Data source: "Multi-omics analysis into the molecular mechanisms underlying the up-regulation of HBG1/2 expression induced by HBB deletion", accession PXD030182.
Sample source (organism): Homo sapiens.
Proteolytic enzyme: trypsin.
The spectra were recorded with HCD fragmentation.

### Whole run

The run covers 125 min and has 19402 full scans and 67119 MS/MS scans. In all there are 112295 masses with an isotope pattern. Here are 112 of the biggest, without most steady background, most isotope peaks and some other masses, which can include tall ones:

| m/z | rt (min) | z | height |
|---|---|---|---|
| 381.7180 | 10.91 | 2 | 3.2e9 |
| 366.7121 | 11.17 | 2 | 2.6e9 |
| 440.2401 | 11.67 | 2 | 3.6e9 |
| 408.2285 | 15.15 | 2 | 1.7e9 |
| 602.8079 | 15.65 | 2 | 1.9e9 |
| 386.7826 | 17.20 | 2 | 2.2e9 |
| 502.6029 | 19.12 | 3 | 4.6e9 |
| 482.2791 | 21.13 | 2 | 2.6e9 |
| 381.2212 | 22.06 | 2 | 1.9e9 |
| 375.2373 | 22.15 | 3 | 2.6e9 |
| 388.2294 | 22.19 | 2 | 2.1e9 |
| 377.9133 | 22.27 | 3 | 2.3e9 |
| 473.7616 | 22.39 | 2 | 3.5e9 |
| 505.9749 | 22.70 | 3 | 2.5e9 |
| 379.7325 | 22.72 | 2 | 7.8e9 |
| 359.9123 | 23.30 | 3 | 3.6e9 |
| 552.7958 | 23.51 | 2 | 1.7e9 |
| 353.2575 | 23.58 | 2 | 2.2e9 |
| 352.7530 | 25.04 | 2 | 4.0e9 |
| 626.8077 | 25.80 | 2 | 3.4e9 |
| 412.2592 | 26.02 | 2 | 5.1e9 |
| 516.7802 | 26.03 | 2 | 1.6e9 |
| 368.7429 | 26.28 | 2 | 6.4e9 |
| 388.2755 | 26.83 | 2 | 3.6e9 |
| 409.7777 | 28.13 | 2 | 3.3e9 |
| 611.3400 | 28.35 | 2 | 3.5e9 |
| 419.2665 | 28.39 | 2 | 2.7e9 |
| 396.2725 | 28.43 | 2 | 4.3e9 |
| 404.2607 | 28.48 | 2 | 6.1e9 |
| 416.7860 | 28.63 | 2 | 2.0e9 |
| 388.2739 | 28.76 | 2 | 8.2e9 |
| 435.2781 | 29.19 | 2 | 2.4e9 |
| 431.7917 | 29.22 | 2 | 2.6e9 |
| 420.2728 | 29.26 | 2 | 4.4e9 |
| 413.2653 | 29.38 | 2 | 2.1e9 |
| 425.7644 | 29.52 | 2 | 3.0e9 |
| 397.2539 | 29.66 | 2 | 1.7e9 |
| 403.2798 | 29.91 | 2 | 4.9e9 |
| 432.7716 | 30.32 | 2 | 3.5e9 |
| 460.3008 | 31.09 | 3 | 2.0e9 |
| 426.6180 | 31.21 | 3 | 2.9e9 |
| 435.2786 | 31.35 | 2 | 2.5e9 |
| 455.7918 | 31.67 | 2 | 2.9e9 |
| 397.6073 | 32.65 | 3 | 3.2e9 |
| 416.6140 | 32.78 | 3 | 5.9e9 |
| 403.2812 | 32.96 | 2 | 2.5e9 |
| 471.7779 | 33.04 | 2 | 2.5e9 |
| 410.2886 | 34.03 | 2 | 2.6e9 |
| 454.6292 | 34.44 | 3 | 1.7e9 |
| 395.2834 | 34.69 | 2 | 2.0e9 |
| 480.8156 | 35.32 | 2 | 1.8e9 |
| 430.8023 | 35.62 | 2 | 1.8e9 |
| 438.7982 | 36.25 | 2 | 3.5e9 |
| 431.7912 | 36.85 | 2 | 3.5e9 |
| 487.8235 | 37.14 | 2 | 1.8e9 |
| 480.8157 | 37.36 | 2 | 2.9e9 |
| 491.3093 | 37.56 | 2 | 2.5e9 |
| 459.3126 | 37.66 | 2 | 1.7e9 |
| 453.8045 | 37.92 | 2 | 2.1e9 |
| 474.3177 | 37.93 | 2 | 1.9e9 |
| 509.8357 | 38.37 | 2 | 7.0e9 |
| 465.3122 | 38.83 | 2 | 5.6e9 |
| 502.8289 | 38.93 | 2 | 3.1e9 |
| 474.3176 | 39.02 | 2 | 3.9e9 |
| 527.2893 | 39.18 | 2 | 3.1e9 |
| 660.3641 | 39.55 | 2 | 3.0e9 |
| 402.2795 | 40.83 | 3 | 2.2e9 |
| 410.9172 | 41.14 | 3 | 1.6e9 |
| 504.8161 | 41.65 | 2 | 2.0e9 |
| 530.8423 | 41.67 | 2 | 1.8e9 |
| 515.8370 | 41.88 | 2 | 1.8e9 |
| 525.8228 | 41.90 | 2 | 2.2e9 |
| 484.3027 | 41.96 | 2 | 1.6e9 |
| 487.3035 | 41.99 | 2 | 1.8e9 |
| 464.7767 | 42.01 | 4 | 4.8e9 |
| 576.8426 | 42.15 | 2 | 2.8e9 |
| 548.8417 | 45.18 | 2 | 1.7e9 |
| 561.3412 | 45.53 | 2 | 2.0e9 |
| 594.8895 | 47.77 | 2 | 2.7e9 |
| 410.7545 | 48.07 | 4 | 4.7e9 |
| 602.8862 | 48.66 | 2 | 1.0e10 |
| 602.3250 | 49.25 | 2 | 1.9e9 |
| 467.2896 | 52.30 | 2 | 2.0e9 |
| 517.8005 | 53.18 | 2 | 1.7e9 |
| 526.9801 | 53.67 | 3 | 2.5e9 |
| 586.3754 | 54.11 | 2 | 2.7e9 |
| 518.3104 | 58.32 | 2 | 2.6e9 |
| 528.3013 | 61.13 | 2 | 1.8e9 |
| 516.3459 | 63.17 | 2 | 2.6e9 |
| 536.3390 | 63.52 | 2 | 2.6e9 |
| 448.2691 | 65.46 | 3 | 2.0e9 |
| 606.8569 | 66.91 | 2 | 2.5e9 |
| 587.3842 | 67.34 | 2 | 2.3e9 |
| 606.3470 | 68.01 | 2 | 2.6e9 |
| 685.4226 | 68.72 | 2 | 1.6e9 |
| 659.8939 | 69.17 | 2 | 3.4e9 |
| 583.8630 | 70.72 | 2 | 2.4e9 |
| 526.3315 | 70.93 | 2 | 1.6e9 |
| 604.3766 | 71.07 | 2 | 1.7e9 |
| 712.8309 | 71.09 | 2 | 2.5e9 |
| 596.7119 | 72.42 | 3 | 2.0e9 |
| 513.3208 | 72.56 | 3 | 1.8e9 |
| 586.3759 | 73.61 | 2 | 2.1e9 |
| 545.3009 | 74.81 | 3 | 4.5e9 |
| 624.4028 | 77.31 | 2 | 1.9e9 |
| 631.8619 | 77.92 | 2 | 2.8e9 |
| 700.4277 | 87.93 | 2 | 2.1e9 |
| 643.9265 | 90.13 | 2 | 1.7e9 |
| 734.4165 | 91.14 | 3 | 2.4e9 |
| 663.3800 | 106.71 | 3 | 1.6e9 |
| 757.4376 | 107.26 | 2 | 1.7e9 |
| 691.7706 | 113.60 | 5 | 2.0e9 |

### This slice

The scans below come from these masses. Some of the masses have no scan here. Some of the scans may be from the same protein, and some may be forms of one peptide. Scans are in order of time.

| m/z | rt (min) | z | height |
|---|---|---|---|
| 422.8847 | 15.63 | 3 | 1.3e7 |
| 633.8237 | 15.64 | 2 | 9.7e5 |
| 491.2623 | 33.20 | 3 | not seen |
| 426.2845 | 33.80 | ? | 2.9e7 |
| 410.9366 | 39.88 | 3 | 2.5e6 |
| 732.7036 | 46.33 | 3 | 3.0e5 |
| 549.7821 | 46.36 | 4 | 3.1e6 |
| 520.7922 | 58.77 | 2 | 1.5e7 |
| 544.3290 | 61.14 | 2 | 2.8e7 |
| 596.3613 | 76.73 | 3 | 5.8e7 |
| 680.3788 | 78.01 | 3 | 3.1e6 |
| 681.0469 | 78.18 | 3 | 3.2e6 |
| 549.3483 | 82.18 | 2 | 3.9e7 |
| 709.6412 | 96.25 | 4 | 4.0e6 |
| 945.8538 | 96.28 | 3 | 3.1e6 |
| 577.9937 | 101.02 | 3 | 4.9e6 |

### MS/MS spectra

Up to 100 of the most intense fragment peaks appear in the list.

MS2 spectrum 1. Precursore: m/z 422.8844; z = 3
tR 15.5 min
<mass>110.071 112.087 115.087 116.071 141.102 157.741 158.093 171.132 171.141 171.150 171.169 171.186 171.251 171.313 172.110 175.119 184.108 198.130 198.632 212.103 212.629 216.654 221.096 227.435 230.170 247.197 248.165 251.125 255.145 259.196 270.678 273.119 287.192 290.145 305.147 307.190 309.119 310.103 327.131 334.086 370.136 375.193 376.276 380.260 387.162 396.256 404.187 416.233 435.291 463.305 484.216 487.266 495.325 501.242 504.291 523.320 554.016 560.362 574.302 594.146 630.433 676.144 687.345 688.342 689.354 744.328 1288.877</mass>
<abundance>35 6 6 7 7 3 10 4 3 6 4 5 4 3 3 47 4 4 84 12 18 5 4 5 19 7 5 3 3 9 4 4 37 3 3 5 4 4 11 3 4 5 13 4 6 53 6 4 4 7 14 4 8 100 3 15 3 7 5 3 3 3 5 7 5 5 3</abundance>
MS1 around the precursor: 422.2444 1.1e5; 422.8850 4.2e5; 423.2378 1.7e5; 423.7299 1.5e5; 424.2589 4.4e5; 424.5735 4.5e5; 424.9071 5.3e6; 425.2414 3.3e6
Interpreted peaks: 175.119 is y1 | 290.145 is y2 | 404.187 is y3 | 501.242 is y4 | 251.125 is y4 2+ | 744.328 is y6 | 287.192 is b1 | 212.629 is b2 2+ | 523.320 is b3 | 158.093 is y1-NH3 | 273.119 is y2-NH3 | 387.162 is y3-NH3 | 484.216 is y4-NH3 | 375.193 is b5-NH3 2+ | 259.196 is a1 | 396.256 is a2 | 495.325 is a3 | 184.108 is internal PN-CO | 212.103 is internal PN | 327.131 is internal DPN | 110.071 is imm H | 112.087 is imm R-NH3 | 230.170 is whole tag
Sequences that fit:
1. [+229.1629]-GHVQDPNDR, probability 0.99
Protein: N-alpha-acetyltransferase 25, NatB auxiliary subunit (NAA25, Q14CX7)

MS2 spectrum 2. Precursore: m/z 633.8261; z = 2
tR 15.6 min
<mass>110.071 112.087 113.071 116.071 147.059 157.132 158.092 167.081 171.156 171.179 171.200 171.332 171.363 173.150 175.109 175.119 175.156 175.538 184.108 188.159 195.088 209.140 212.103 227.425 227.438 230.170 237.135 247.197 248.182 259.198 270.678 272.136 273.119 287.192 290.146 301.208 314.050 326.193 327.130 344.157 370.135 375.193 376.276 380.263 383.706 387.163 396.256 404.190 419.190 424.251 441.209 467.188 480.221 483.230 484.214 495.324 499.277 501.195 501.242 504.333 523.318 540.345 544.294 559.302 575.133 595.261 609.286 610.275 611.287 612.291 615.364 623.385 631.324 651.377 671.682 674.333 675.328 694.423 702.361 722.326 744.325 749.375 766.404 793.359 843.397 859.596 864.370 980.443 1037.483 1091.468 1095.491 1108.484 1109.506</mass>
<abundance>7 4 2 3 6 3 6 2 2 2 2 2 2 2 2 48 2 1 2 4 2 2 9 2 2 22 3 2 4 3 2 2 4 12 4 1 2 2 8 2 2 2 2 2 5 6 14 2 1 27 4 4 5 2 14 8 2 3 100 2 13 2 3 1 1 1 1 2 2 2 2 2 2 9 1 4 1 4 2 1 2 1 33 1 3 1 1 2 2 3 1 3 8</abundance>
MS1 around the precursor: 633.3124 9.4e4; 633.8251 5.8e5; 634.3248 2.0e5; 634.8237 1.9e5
Same neutral mass as scan 1, in a different charge state and at about the same time. Recurring here: that scan's b1, b3, y1, y2, y3, y4 and y6.
Interpreted peaks: 175.119 is y1 | 290.146 is y2 | 404.190 is y3 | 501.242 is y4 | 744.325 is y6 | 843.397 is y7 | 287.192 is b1 | 424.251 is b2 | 523.318 is b3 | 651.377 is b4 | 326.193 is b4 2+ | 766.404 is b5 | 383.706 is b5 2+ | 158.092 is y1-NH3 | 272.136 is y2-H2O | 273.119 is y2-NH3 | 387.163 is y3-NH3 | 483.230 is y4-H2O | 484.214 is y4-NH3 | 749.375 is b5-NH3 | 375.193 is b5-NH3 2+ | 259.198 is a1 | 396.256 is a2 | 495.324 is a3 | 623.385 is a4 | 184.108 is internal PN-CO | 209.140 is internal HV-CO | 212.103 is internal PN | 237.135 is internal HV | 327.130 is internal DPN | 480.221 is internal HVQD | 110.071 is imm H | 112.087 is imm R-NH3 | 230.170 is whole tag
Sequences that fit:
1. [+229.1629]-GHVQDPNDR, probability 0.99
Protein: N-alpha-acetyltransferase 25, NatB auxiliary subunit (NAA25, Q14CX7)

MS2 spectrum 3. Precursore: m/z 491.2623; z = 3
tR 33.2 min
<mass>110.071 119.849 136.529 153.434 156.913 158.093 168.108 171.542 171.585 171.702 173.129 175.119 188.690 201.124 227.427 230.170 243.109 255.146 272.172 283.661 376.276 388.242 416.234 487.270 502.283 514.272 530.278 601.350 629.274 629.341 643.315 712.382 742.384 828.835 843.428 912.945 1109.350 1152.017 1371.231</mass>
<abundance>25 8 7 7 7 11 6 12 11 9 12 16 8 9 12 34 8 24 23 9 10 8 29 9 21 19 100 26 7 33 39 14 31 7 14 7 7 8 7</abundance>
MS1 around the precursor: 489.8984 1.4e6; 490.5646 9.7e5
Interpreted peaks: 175.119 is y1 | 272.172 is y2 | 514.272 is y4 | 643.315 is y5 | 742.384 is y6 | 843.428 is y7 | 416.234 is b2 | 530.278 is b3 | 629.341 is b4 | 158.093 is y1-NH3 | 255.146 is y2-NH3 | 712.382 is b5-H2O | 388.242 is a2 | 502.283 is a3 | 601.350 is a4 | 173.129 is internal VT-CO | 201.124 is internal VT | 243.109 is internal NQ | 230.170 is whole tag
Sequences that fit:
1. [+229.1629]-GENVTVENQPR, probability 0.99
Protein: Exocyst complex component 4 (EXOC4, Q96A65)

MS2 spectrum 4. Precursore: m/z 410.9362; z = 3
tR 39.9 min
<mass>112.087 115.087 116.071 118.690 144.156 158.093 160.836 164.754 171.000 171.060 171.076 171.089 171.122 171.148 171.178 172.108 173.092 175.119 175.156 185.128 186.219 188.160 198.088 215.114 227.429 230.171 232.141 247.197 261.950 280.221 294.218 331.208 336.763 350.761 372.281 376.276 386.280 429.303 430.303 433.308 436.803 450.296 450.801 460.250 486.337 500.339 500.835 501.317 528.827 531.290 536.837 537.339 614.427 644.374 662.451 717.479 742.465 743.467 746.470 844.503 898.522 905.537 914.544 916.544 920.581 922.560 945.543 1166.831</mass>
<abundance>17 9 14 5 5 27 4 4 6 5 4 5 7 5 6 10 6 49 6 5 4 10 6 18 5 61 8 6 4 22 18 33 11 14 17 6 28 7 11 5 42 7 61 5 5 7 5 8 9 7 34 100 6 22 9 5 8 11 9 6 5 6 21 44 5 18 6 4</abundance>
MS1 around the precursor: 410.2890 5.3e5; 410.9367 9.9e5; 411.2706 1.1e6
Interpreted peaks: 175.119 is y1 | 232.141 is y2 | 331.208 is y3 | 460.250 is y4 | 531.290 is y5 | 644.374 is y6 | 294.218 is b1 2+ | 350.761 is b2 2+ | 386.280 is b3 2+ | 450.801 is b4 2+ | 500.339 is b5 2+ | 158.093 is y1-NH3 | 215.114 is y2-NH3 | 112.087 is imm R-NH3 | 230.171 is whole tag
Sequences that fit:
1. [+229.1629]-K[+229.1629]LAEVGR, probability 0.99
Protein: Integrin alpha-IIb (ITGA2B, P08514)

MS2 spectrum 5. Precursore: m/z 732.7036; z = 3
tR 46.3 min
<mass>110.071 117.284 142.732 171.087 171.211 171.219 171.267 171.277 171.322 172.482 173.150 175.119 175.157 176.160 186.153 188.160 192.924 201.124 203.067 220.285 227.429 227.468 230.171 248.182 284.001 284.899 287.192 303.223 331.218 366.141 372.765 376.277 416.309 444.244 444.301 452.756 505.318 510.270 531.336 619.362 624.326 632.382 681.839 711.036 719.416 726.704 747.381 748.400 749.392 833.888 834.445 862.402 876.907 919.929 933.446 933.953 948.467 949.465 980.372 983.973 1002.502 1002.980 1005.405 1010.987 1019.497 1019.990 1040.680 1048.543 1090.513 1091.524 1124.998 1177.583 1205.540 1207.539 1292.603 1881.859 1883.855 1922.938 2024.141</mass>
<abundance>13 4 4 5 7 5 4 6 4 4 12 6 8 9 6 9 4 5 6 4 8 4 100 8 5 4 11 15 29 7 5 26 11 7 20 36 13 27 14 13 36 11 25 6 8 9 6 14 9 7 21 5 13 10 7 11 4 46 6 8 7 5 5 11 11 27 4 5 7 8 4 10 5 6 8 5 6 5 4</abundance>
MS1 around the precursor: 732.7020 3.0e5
Interpreted peaks: 376.277 is y1 | 505.318 is y2 | 619.362 is y3 | 748.400 is y4 | 452.756 is y5 2+ | 510.270 is y6 2+ | 624.326 is y8 2+ | 681.839 is y9 2+ | 876.907 is y13 2+ | 933.446 is y14 2+ | 331.218 is b1 | 444.301 is b2 | 531.336 is b3 | 632.382 is b4 | 719.416 is b5 | 834.445 is b6 | 949.465 is b7 | 1048.543 is b8 | 1177.583 is b9 | 1292.603 is b10 | 444.244 is y5-NH3 2+ | 1002.502 is y6-NH3 | 303.223 is a1 | 416.309 is a2 | 726.704 is p-H2O 3+ | 201.124 is internal LS | 203.067 is internal SD | 230.171 is whole tag | 933.953 is y14 2+ isotope
Sequences that fit:
1. [+229.1629]-TLSTSDDVEDRENEK[+229.1629], probability 0.99
Protein: Exocyst complex component 4 (EXOC4, Q96A65)

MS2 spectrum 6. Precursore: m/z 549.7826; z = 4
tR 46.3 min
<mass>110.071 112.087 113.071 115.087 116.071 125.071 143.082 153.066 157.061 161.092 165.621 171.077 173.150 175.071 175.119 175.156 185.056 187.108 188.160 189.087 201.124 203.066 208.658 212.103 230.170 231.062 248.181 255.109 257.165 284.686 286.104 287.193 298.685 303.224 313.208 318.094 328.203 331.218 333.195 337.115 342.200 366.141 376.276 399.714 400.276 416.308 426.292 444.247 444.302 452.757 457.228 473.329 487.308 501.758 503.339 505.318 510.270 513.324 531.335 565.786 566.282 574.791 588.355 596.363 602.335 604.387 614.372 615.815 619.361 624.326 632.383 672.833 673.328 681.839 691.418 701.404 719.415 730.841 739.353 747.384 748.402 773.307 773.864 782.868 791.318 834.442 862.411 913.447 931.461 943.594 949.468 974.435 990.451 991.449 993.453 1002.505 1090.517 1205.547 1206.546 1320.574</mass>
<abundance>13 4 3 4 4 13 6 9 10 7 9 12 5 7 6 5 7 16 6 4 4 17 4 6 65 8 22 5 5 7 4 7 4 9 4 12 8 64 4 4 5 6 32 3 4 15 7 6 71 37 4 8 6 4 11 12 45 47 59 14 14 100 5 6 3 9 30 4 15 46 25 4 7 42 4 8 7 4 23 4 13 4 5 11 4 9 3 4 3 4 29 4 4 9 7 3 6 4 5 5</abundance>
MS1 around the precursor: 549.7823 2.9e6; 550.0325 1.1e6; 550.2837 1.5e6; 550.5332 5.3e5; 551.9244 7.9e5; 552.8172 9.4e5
The same neutral mass as scan 5, at another charge and at about the same time. The peaks in common include that scan's y1, y2, y3, y4, y5 2+, y6 2+, y8 2+ and y9 2+.
Interpreted peaks: 376.276 is y1 | 505.318 is y2 | 619.361 is y3 | 748.402 is y4 | 452.757 is y5 2+ | 510.270 is y6 2+ | 574.791 is y7 2+ | 624.326 is y8 2+ | 681.839 is y9 2+ | 739.353 is y10 2+ | 782.868 is y11 2+ | 331.218 is b1 | 444.302 is b2 | 531.335 is b3 | 632.383 is b4 | 719.415 is b5 | 834.442 is b6 | 949.468 is b7 | 487.308 is y2-H2O | 602.335 is y3-NH3 | 444.247 is y5-NH3 2+ | 1002.505 is y6-NH3 | 501.758 is y6-NH3 2+ | 565.786 is y7-H2O 2+ | 566.282 is y7-NH3 2+ | 615.815 is y8-NH3 2+ | 672.833 is y9-H2O 2+ | 673.328 is y9-NH3 2+ | 730.841 is y10-NH3 2+ | 773.864 is y11-H2O 2+ | 426.292 is b2-H2O | 513.324 is b3-H2O | 614.372 is b4-H2O | 701.404 is b5-H2O | 931.461 is b7-H2O | 303.224 is a1 | 416.308 is a2 | 503.339 is a3 | 604.387 is a4 | 691.418 is a5 | 161.092 is internal ST-CO | 171.077 is internal ST-H2O | 175.071 is internal SD-CO | 185.056 is internal SD-H2O | 189.087 is internal ST | 201.124 is internal LS | 203.066 is internal SD | 231.062 is internal DD | 318.094 is internal SDD | 112.087 is imm R-NH3 | 230.170 is whole tag
Sequences that fit:
1. [+229.1629]-TLSTSDDVEDRENEK[+229.1629], probability 0.99
Protein: Exocyst complex component 4 (EXOC4, Q96A65)

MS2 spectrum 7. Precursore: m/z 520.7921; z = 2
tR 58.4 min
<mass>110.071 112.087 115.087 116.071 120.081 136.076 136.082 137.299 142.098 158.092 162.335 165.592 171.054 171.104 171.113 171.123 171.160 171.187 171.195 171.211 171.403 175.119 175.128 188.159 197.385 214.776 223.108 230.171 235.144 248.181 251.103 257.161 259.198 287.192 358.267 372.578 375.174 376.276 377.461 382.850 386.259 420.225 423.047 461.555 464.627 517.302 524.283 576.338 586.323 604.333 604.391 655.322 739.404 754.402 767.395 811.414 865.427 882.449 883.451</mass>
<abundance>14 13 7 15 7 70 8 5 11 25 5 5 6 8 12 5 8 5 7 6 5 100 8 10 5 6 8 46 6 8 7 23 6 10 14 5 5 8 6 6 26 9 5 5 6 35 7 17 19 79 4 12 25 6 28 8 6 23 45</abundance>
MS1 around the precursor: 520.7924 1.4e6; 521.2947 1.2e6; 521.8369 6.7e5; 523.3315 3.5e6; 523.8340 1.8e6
Interpreted peaks: 175.119 is y1 | 524.283 is y4 | 655.322 is y5 | 287.192 is b1 | 386.259 is b2 | 517.302 is b3 | 604.333 is b4 | 767.395 is b5 | 158.092 is y1-NH3 | 257.161 is y2-NH3 | 420.225 is y3-NH3 | 586.323 is b4-H2O | 259.198 is a1 | 358.267 is a2 | 576.338 is a4 | 739.404 is a5 | 223.108 is internal SY-CO | 251.103 is internal SY | 112.087 is imm R-NH3 | 136.076 is imm Y | 230.171 is whole tag
Sequences that fit:
1. [+229.1629]-GVMSYVR, probability 0.99
Protein: Interferon regulatory factor 3 (IRF3, Q14653)

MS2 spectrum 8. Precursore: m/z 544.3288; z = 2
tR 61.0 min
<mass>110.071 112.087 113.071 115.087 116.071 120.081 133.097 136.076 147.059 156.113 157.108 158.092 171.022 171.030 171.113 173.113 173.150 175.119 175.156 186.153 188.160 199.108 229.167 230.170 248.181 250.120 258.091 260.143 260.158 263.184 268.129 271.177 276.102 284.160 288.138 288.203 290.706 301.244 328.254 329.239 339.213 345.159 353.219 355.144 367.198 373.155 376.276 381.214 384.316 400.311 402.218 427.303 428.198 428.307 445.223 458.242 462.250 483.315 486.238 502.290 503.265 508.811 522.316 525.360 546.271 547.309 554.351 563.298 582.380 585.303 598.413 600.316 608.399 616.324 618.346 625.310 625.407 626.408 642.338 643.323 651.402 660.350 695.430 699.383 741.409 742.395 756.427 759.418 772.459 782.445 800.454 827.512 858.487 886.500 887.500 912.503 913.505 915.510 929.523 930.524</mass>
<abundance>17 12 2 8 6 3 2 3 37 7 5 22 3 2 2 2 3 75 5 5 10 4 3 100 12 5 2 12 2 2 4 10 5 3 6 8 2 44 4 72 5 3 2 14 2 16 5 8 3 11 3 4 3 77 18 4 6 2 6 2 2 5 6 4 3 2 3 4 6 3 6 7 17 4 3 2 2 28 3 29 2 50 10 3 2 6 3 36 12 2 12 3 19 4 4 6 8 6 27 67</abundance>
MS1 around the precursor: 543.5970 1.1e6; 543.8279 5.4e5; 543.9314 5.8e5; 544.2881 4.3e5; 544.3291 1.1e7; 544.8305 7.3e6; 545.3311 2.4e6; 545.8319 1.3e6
Interpreted peaks: 175.119 is y1 | 288.203 is y2 | 462.250 is y3 | 563.298 is y4 | 660.350 is y5 | 759.418 is y6 | 329.239 is b1 | 428.307 is b2 | 525.360 is b3 | 626.408 is b4 | 800.454 is b5 | 157.108 is y1-H2O | 158.092 is y1-NH3 | 271.177 is y2-NH3 | 445.223 is y3-NH3 | 546.271 is y4-NH3 | 642.338 is y5-H2O | 643.323 is y5-NH3 | 741.409 is y6-H2O | 742.395 is y6-NH3 | 608.399 is b4-H2O | 782.445 is b5-H2O | 301.244 is a1 | 400.311 is a2 | 598.413 is a4 | 772.459 is a5 | 171.113 is internal PT-CO | 199.108 is internal PT | 258.091 is internal TC[+71.0371]-H2O | 260.143 is internal C[+71.0371]L-CO | 276.102 is internal TC[+71.0371] | 288.138 is internal C[+71.0371]L | 355.144 is internal PTC[+71.0371]-H2O | 373.155 is internal PTC[+71.0371] | 486.238 is internal PTC[+71.0371]L | 112.087 is imm R-NH3 | 230.170 is whole tag
Sequences that fit:
1. [+229.1629]-VVPTC[+71.0371]LR, probability 0.90
Protein: Interferon regulatory factor 3 (IRF3, Q14653)

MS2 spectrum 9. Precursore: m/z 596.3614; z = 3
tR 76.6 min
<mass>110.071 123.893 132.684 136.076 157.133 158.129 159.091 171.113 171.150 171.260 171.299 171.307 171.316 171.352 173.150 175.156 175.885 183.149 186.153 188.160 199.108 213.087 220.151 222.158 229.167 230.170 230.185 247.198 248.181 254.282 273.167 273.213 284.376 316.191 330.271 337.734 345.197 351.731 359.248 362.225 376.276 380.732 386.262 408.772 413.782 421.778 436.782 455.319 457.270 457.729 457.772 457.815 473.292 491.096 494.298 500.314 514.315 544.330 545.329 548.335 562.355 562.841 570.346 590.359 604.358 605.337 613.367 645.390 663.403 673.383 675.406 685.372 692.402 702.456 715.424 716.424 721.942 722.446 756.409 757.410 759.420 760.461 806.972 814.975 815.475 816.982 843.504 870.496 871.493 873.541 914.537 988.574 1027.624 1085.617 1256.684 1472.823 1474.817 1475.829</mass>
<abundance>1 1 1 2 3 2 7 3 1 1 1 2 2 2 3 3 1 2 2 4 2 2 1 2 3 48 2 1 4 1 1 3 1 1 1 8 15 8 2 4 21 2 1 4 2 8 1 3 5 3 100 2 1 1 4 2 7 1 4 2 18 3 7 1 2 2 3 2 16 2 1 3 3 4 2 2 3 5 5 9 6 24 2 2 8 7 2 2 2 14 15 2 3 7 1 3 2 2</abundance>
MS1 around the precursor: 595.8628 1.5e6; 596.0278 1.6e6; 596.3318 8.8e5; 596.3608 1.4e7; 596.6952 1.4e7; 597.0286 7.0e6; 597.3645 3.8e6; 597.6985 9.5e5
Interpreted peaks: 376.276 is y1 | 562.355 is y2 | 663.403 is y3 | 760.461 is y4 | 380.732 is y4 2+ | 873.541 is y5 | 988.574 is y6 | 1085.617 is y7 | 721.942 is y8 2+ | 345.197 is b1 | 702.456 is b2 | 351.731 is b2 2+ | 914.537 is b4 | 457.772 is b4 2+ | 1027.624 is b5 | 514.315 is b5 2+ | 562.841 is b6 2+ | 613.367 is b7 2+ | 359.248 is y1-NH3 | 545.329 is y2-NH3 | 273.167 is y2-NH3 2+ | 645.390 is y3-H2O | 604.358 is b7-H2O 2+ | 590.359 is p-H2O 3+ | 171.113 is internal PT-CO | 199.108 is internal PT | 213.087 is internal PD | 455.319 is internal K[+229.1629]P | 570.346 is internal K[+229.1629]PD | 159.091 is imm W | 230.170 is whole tag | 722.446 is y8 2+ isotope
Sequences that fit:
1. [+229.1629]-DK[+229.1629]PDLPTWK[+229.1629], probability 0.99
Protein: Interferon regulatory factor 3 (IRF3, Q14653)

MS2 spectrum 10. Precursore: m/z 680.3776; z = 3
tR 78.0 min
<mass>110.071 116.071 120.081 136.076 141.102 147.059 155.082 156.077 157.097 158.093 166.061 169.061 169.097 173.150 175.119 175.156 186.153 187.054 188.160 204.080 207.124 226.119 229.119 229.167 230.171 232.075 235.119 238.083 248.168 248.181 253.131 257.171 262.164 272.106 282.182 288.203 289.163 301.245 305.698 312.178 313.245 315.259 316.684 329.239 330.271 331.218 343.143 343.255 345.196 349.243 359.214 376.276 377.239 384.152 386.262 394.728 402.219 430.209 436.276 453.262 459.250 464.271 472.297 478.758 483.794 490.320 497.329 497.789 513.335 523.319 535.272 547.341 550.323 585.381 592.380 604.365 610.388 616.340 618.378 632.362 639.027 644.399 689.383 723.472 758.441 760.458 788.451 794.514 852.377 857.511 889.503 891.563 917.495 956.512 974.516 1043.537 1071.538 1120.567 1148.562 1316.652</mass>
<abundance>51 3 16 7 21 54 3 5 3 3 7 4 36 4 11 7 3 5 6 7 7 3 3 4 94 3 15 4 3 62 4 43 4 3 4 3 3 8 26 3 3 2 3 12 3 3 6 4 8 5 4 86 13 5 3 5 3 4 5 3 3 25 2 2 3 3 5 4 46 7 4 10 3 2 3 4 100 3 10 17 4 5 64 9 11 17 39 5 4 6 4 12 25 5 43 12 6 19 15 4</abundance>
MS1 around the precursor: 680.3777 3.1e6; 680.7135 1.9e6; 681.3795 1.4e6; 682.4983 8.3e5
Interpreted peaks: 376.276 is y1 | 513.335 is y2 | 257.171 is y2 2+ | 610.388 is y3 | 305.698 is y3 2+ | 723.472 is y4 | 794.514 is y5 | 891.563 is y6 | 377.239 is b1 | 464.271 is b2 | 632.362 is b4 | 689.383 is b5 | 788.451 is b6 | 917.495 is b7 | 974.516 is b8 | 1148.562 is b9 | 1316.652 is b11 | 592.380 is y3-H2O | 956.512 is b8-H2O | 349.243 is a1 | 436.276 is a2 | 604.365 is a4 | 760.458 is a6 | 889.503 is a7 | 1120.567 is a9 | 141.102 is internal PA-CO | 157.097 is internal GV | 169.097 is internal PA | 204.080 is internal GC[+71.0371]-CO | 207.124 is internal PH-CO | 226.119 is internal PAG | 229.119 is internal VE | 232.075 is internal GC[+71.0371] | 235.119 is internal PH | 272.106 is internal C[+71.0371]P | 282.182 is internal PAL | 343.143 is internal C[+71.0371]PA | 110.071 is imm H | 120.081 is imm F | 230.171 is whole tag
Sequences that fit:
1. [+229.1629]-FSPAGVEGC[+71.0371]PALPHK[+229.1629], probability 0.90
Protein: Alpha-aminoadipic semialdehyde synthase, mitochondrial (AASS, Q9UDR5)

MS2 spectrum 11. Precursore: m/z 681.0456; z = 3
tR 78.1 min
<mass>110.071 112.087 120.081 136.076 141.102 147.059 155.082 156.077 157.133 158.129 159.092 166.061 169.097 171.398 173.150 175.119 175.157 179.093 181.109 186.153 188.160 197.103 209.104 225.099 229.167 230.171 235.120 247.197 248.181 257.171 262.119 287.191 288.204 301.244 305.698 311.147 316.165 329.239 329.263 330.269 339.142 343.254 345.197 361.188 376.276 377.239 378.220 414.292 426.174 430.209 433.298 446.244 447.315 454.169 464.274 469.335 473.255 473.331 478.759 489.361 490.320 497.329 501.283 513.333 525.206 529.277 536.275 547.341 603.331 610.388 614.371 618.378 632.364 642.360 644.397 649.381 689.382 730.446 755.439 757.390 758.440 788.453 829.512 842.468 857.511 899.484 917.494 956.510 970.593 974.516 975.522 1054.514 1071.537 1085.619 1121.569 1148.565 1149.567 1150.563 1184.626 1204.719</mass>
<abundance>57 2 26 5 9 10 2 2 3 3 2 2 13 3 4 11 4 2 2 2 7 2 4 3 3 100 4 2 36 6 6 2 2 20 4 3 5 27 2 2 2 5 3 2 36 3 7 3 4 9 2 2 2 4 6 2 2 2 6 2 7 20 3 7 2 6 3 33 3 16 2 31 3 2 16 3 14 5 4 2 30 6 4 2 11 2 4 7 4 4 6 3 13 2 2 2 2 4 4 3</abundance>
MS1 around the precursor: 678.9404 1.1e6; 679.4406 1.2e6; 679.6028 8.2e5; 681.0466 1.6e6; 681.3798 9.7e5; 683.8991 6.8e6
Interpreted peaks: 376.276 is y1 | 513.333 is y2 | 257.171 is y2 2+ | 610.388 is y3 | 305.698 is y3 2+ | 377.239 is b1 | 464.274 is b2 | 632.364 is b4 | 689.382 is b5 | 788.453 is b6 | 917.494 is b7 | 974.516 is b8 | 1148.565 is b9 | 899.484 is b7-H2O | 956.510 is b8-H2O | 110.071 is imm H | 120.081 is imm F | 230.171 is whole tag | 975.522 is b8 isotope | 1149.567 is b9 isotope | 1150.563 is b9 2nd isotope
Sequences that fit:
1. [+229.1629]-FSPAGVEGC[+71.0371]PALPHK[+229.1629] picked at isotope +2, probability 0.90
Protein: Alpha-aminoadipic semialdehyde synthase, mitochondrial (AASS, Q9UDR5)

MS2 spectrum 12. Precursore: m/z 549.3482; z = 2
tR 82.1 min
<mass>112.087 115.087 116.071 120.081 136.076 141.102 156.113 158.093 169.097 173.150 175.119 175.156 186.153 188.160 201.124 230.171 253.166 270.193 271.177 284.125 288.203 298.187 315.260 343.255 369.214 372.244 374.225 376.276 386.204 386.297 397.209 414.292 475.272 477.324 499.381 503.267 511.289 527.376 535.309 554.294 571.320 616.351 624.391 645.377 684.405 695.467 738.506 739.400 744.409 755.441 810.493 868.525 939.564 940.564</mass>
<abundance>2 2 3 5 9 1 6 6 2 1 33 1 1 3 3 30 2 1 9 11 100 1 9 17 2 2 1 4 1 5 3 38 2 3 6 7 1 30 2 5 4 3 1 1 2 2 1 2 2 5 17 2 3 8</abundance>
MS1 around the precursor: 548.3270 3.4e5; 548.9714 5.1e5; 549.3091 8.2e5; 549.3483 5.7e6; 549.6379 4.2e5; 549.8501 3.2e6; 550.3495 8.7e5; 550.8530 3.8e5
Interpreted peaks: 175.119 is y1 | 288.203 is y2 | 571.320 is y5 | 684.405 is y6 | 755.441 is y7 | 343.255 is b1 | 414.292 is b2 | 527.376 is b3 | 695.467 is b5 | 810.493 is b6 | 158.093 is y1-NH3 | 270.193 is y2-H2O | 271.177 is y2-NH3 | 386.204 is y3-NH3 | 554.294 is y5-NH3 | 315.260 is a1 | 386.297 is a2 | 499.381 is a3 | 141.102 is internal PA-CO | 169.097 is internal PA | 284.125 is internal PAD | 397.209 is internal LPAD | 112.087 is imm R-NH3 | 230.171 is whole tag
Sequences that fit:
1. [+229.1629]-LALPADIR, probability 0.99
Protein: N-alpha-acetyltransferase 25, NatB auxiliary subunit (NAA25, Q14CX7)

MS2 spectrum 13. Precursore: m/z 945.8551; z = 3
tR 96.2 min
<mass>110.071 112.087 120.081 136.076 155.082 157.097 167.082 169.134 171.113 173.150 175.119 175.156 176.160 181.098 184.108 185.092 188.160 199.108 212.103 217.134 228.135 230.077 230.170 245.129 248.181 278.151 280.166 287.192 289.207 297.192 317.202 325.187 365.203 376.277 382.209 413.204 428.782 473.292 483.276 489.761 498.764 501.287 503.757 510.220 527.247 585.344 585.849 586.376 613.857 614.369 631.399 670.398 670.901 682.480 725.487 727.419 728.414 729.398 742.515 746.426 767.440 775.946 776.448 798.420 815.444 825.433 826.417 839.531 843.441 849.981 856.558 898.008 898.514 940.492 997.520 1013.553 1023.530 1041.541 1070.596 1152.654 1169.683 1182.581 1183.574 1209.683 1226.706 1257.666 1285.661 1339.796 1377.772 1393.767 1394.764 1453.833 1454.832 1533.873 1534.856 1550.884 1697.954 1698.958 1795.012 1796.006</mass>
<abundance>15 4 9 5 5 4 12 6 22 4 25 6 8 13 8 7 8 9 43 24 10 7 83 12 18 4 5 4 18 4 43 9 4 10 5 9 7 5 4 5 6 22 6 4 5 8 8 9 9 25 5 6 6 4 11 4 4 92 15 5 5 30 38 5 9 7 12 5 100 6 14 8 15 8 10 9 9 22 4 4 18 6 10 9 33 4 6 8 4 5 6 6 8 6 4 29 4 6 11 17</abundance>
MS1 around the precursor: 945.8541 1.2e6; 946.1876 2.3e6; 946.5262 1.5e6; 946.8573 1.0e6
Interpreted peaks: 175.119 is y1 | 742.515 is y4 | 856.558 is y5 | 428.782 is y5 2+ | 1169.683 is y8 | 585.344 is y8 2+ | 1226.706 is y9 | 613.857 is y9 2+ | 1339.796 is y10 | 670.398 is y10 2+ | 1453.833 is y11 | 727.419 is y11 2+ | 1550.884 is y12 | 775.946 is y12 2+ | 1697.954 is y13 | 1795.012 is y14 | 898.008 is y14 2+ | 317.202 is b1 | 501.287 is b3 | 614.369 is b4 | 729.398 is b5 | 843.441 is b6 | 940.492 is b7 | 1041.541 is b8 | 1285.661 is b10 | 725.487 is y4-NH3 | 839.531 is y5-NH3 | 1152.654 is y8-NH3 | 1209.683 is y9-NH3 | 767.440 is y12-NH3 2+ | 483.276 is b3-H2O | 825.433 is b6-H2O | 826.417 is b6-NH3 | 1023.530 is b8-H2O | 289.207 is a1 | 473.292 is a3 | 586.376 is a4 | 815.444 is a6 | 1013.553 is a8 | 1257.666 is a10 | 155.082 is internal GP | 157.097 is internal PS-CO | 167.082 is internal PS-H2O | 171.113 is internal LG | 181.098 is internal PT-H2O | 184.108 is internal NP-CO | 185.092 is internal PS | 199.108 is internal PT | 212.103 is internal NP | 217.134 is internal PF-CO | 228.135 is internal NL | 230.077 is internal DN | 245.129 is internal PF | 325.187 is internal PNL | 382.209 is internal PNLG | 413.204 is internal PSLD | 527.247 is internal PSLDN | 112.087 is imm R-NH3 | 120.081 is imm F | 230.170 is whole tag | 585.849 is y8 2+ isotope | 670.901 is y10 2+ isotope | 776.448 is y12 2+ isotope | 898.514 is y14 2+ isotope | 1454.832 is y11 isotope | 1698.958 is y13 isotope | 1796.006 is y14 isotope
Sequences that fit:
1. [+229.1629]-SPSLDNPTPFPNLGPSENPLK[+229.1629]R, probability 0.99
Protein: Interferon regulatory factor 3 (IRF3, Q14653)

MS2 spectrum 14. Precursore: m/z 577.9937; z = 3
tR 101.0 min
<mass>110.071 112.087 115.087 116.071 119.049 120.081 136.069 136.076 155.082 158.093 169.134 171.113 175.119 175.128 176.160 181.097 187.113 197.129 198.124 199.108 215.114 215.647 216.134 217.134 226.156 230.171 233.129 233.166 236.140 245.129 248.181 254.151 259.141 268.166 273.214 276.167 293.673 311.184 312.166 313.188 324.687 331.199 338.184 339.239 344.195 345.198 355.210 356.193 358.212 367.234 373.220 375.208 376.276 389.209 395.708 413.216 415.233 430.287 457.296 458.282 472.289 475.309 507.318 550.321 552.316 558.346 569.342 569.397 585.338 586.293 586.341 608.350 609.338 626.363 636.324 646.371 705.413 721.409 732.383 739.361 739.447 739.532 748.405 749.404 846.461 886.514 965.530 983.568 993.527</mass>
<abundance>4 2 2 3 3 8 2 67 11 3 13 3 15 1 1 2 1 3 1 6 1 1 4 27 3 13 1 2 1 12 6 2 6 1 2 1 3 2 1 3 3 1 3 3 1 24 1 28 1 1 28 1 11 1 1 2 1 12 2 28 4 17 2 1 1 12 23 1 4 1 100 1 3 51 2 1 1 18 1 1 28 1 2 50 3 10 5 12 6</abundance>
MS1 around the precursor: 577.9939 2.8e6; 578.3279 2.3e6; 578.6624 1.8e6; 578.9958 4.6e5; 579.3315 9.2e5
Interpreted peaks: 175.119 is y1 | 276.167 is y2 | 373.220 is y3 | 187.113 is y3 2+ | 472.289 is y4 | 569.342 is y5 | 626.363 is y6 | 739.447 is y7 | 886.514 is y8 | 983.568 is y9 | 345.198 is b1 | 458.282 is b2 | 586.341 is b3 | 749.404 is b4 | 846.461 is b5 | 993.527 is b6 | 158.093 is y1-NH3 | 259.141 is y2-NH3 | 355.210 is y3-H2O | 356.193 is y3-NH3 | 552.316 is y5-NH3 | 608.350 is y6-H2O | 609.338 is y6-NH3 | 732.383 is b4-NH3 | 430.287 is a2 | 558.346 is a3 | 721.409 is a4 | 965.530 is a6 | 155.082 is internal GP | 169.134 is internal PV-CO | 171.113 is internal LG | 181.097 is internal PT-H2O | 197.129 is internal PV | 199.108 is internal PT | 217.134 is internal PF-CO | 245.129 is internal PF | 254.151 is internal GPV | 268.166 is internal LGP | 358.212 is internal PFL | 367.234 is internal LGPV | 415.233 is internal PFLG | 112.087 is imm R-NH3 | 120.081 is imm F | 136.076 is imm Y | 230.171 is whole tag
Sequences that fit:
1. [+229.1629]-DIQYPFLGPVPTR, probability 0.99
Protein: N-alpha-acetyltransferase 25, NatB auxiliary subunit (NAA25, Q14CX7)

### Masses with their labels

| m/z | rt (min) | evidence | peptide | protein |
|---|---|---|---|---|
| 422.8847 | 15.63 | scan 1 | [+229.1629]-GHVQDPNDR | NAA25 |
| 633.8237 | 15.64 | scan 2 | [+229.1629]-GHVQDPNDR | NAA25 |
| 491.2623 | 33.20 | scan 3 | [+229.1629]-GENVTVENQPR | EXOC4 |
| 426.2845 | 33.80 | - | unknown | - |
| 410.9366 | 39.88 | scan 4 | [+229.1629]-K[+229.1629]LAEVGR | ITGA2B |
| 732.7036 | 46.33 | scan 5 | [+229.1629]-TLSTSDDVEDRENEK[+229.1629] | EXOC4 |
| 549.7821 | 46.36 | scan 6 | [+229.1629]-TLSTSDDVEDRENEK[+229.1629] | EXOC4 |
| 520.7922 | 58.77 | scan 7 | [+229.1629]-GVMSYVR | IRF3 |
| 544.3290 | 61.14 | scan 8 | [+229.1629]-VVPTC[+71.0371]LR | IRF3 |
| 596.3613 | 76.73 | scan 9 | [+229.1629]-DK[+229.1629]PDLPTWK[+229.1629] | IRF3 |
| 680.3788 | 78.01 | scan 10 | [+229.1629]-FSPAGVEGC[+71.0371]PALPHK[+229.1629] | AASS |
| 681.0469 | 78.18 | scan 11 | [+229.1629]-FSPAGVEGC[+71.0371]PALPHK[+229.1629] picked at isotope +2 | AASS |
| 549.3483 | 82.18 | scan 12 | [+229.1629]-LALPADIR | NAA25 |
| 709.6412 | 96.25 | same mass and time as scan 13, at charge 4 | [+229.1629]-SPSLDNPTPFPNLGPSENPLK[+229.1629]R | IRF3 |
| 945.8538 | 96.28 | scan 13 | [+229.1629]-SPSLDNPTPFPNLGPSENPLK[+229.1629]R | IRF3 |
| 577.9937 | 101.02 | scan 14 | [+229.1629]-DIQYPFLGPVPTR | NAA25 |

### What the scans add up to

- Scans 1, 2, 12 and 14: 3 peptides of N-alpha-acetyltransferase 25, NatB auxiliary subunit (NAA25, Q14CX7). These scans cover residues 5-13, 402-409 and 748-760 of its 972 residues.
- Scans 3, 5 and 6: 2 peptides of Exocyst complex component 4 (EXOC4, Q96A65). These scans cover residues 30-44 and 326-336 of its 974 residues.
- Scans 7, 8, 9 and 13: 4 peptides of Interferon regulatory factor 3 (IRF3, Q14653). These scans cover residues 69-77, 173-194, 256-262 and 367-373 of its 427 residues.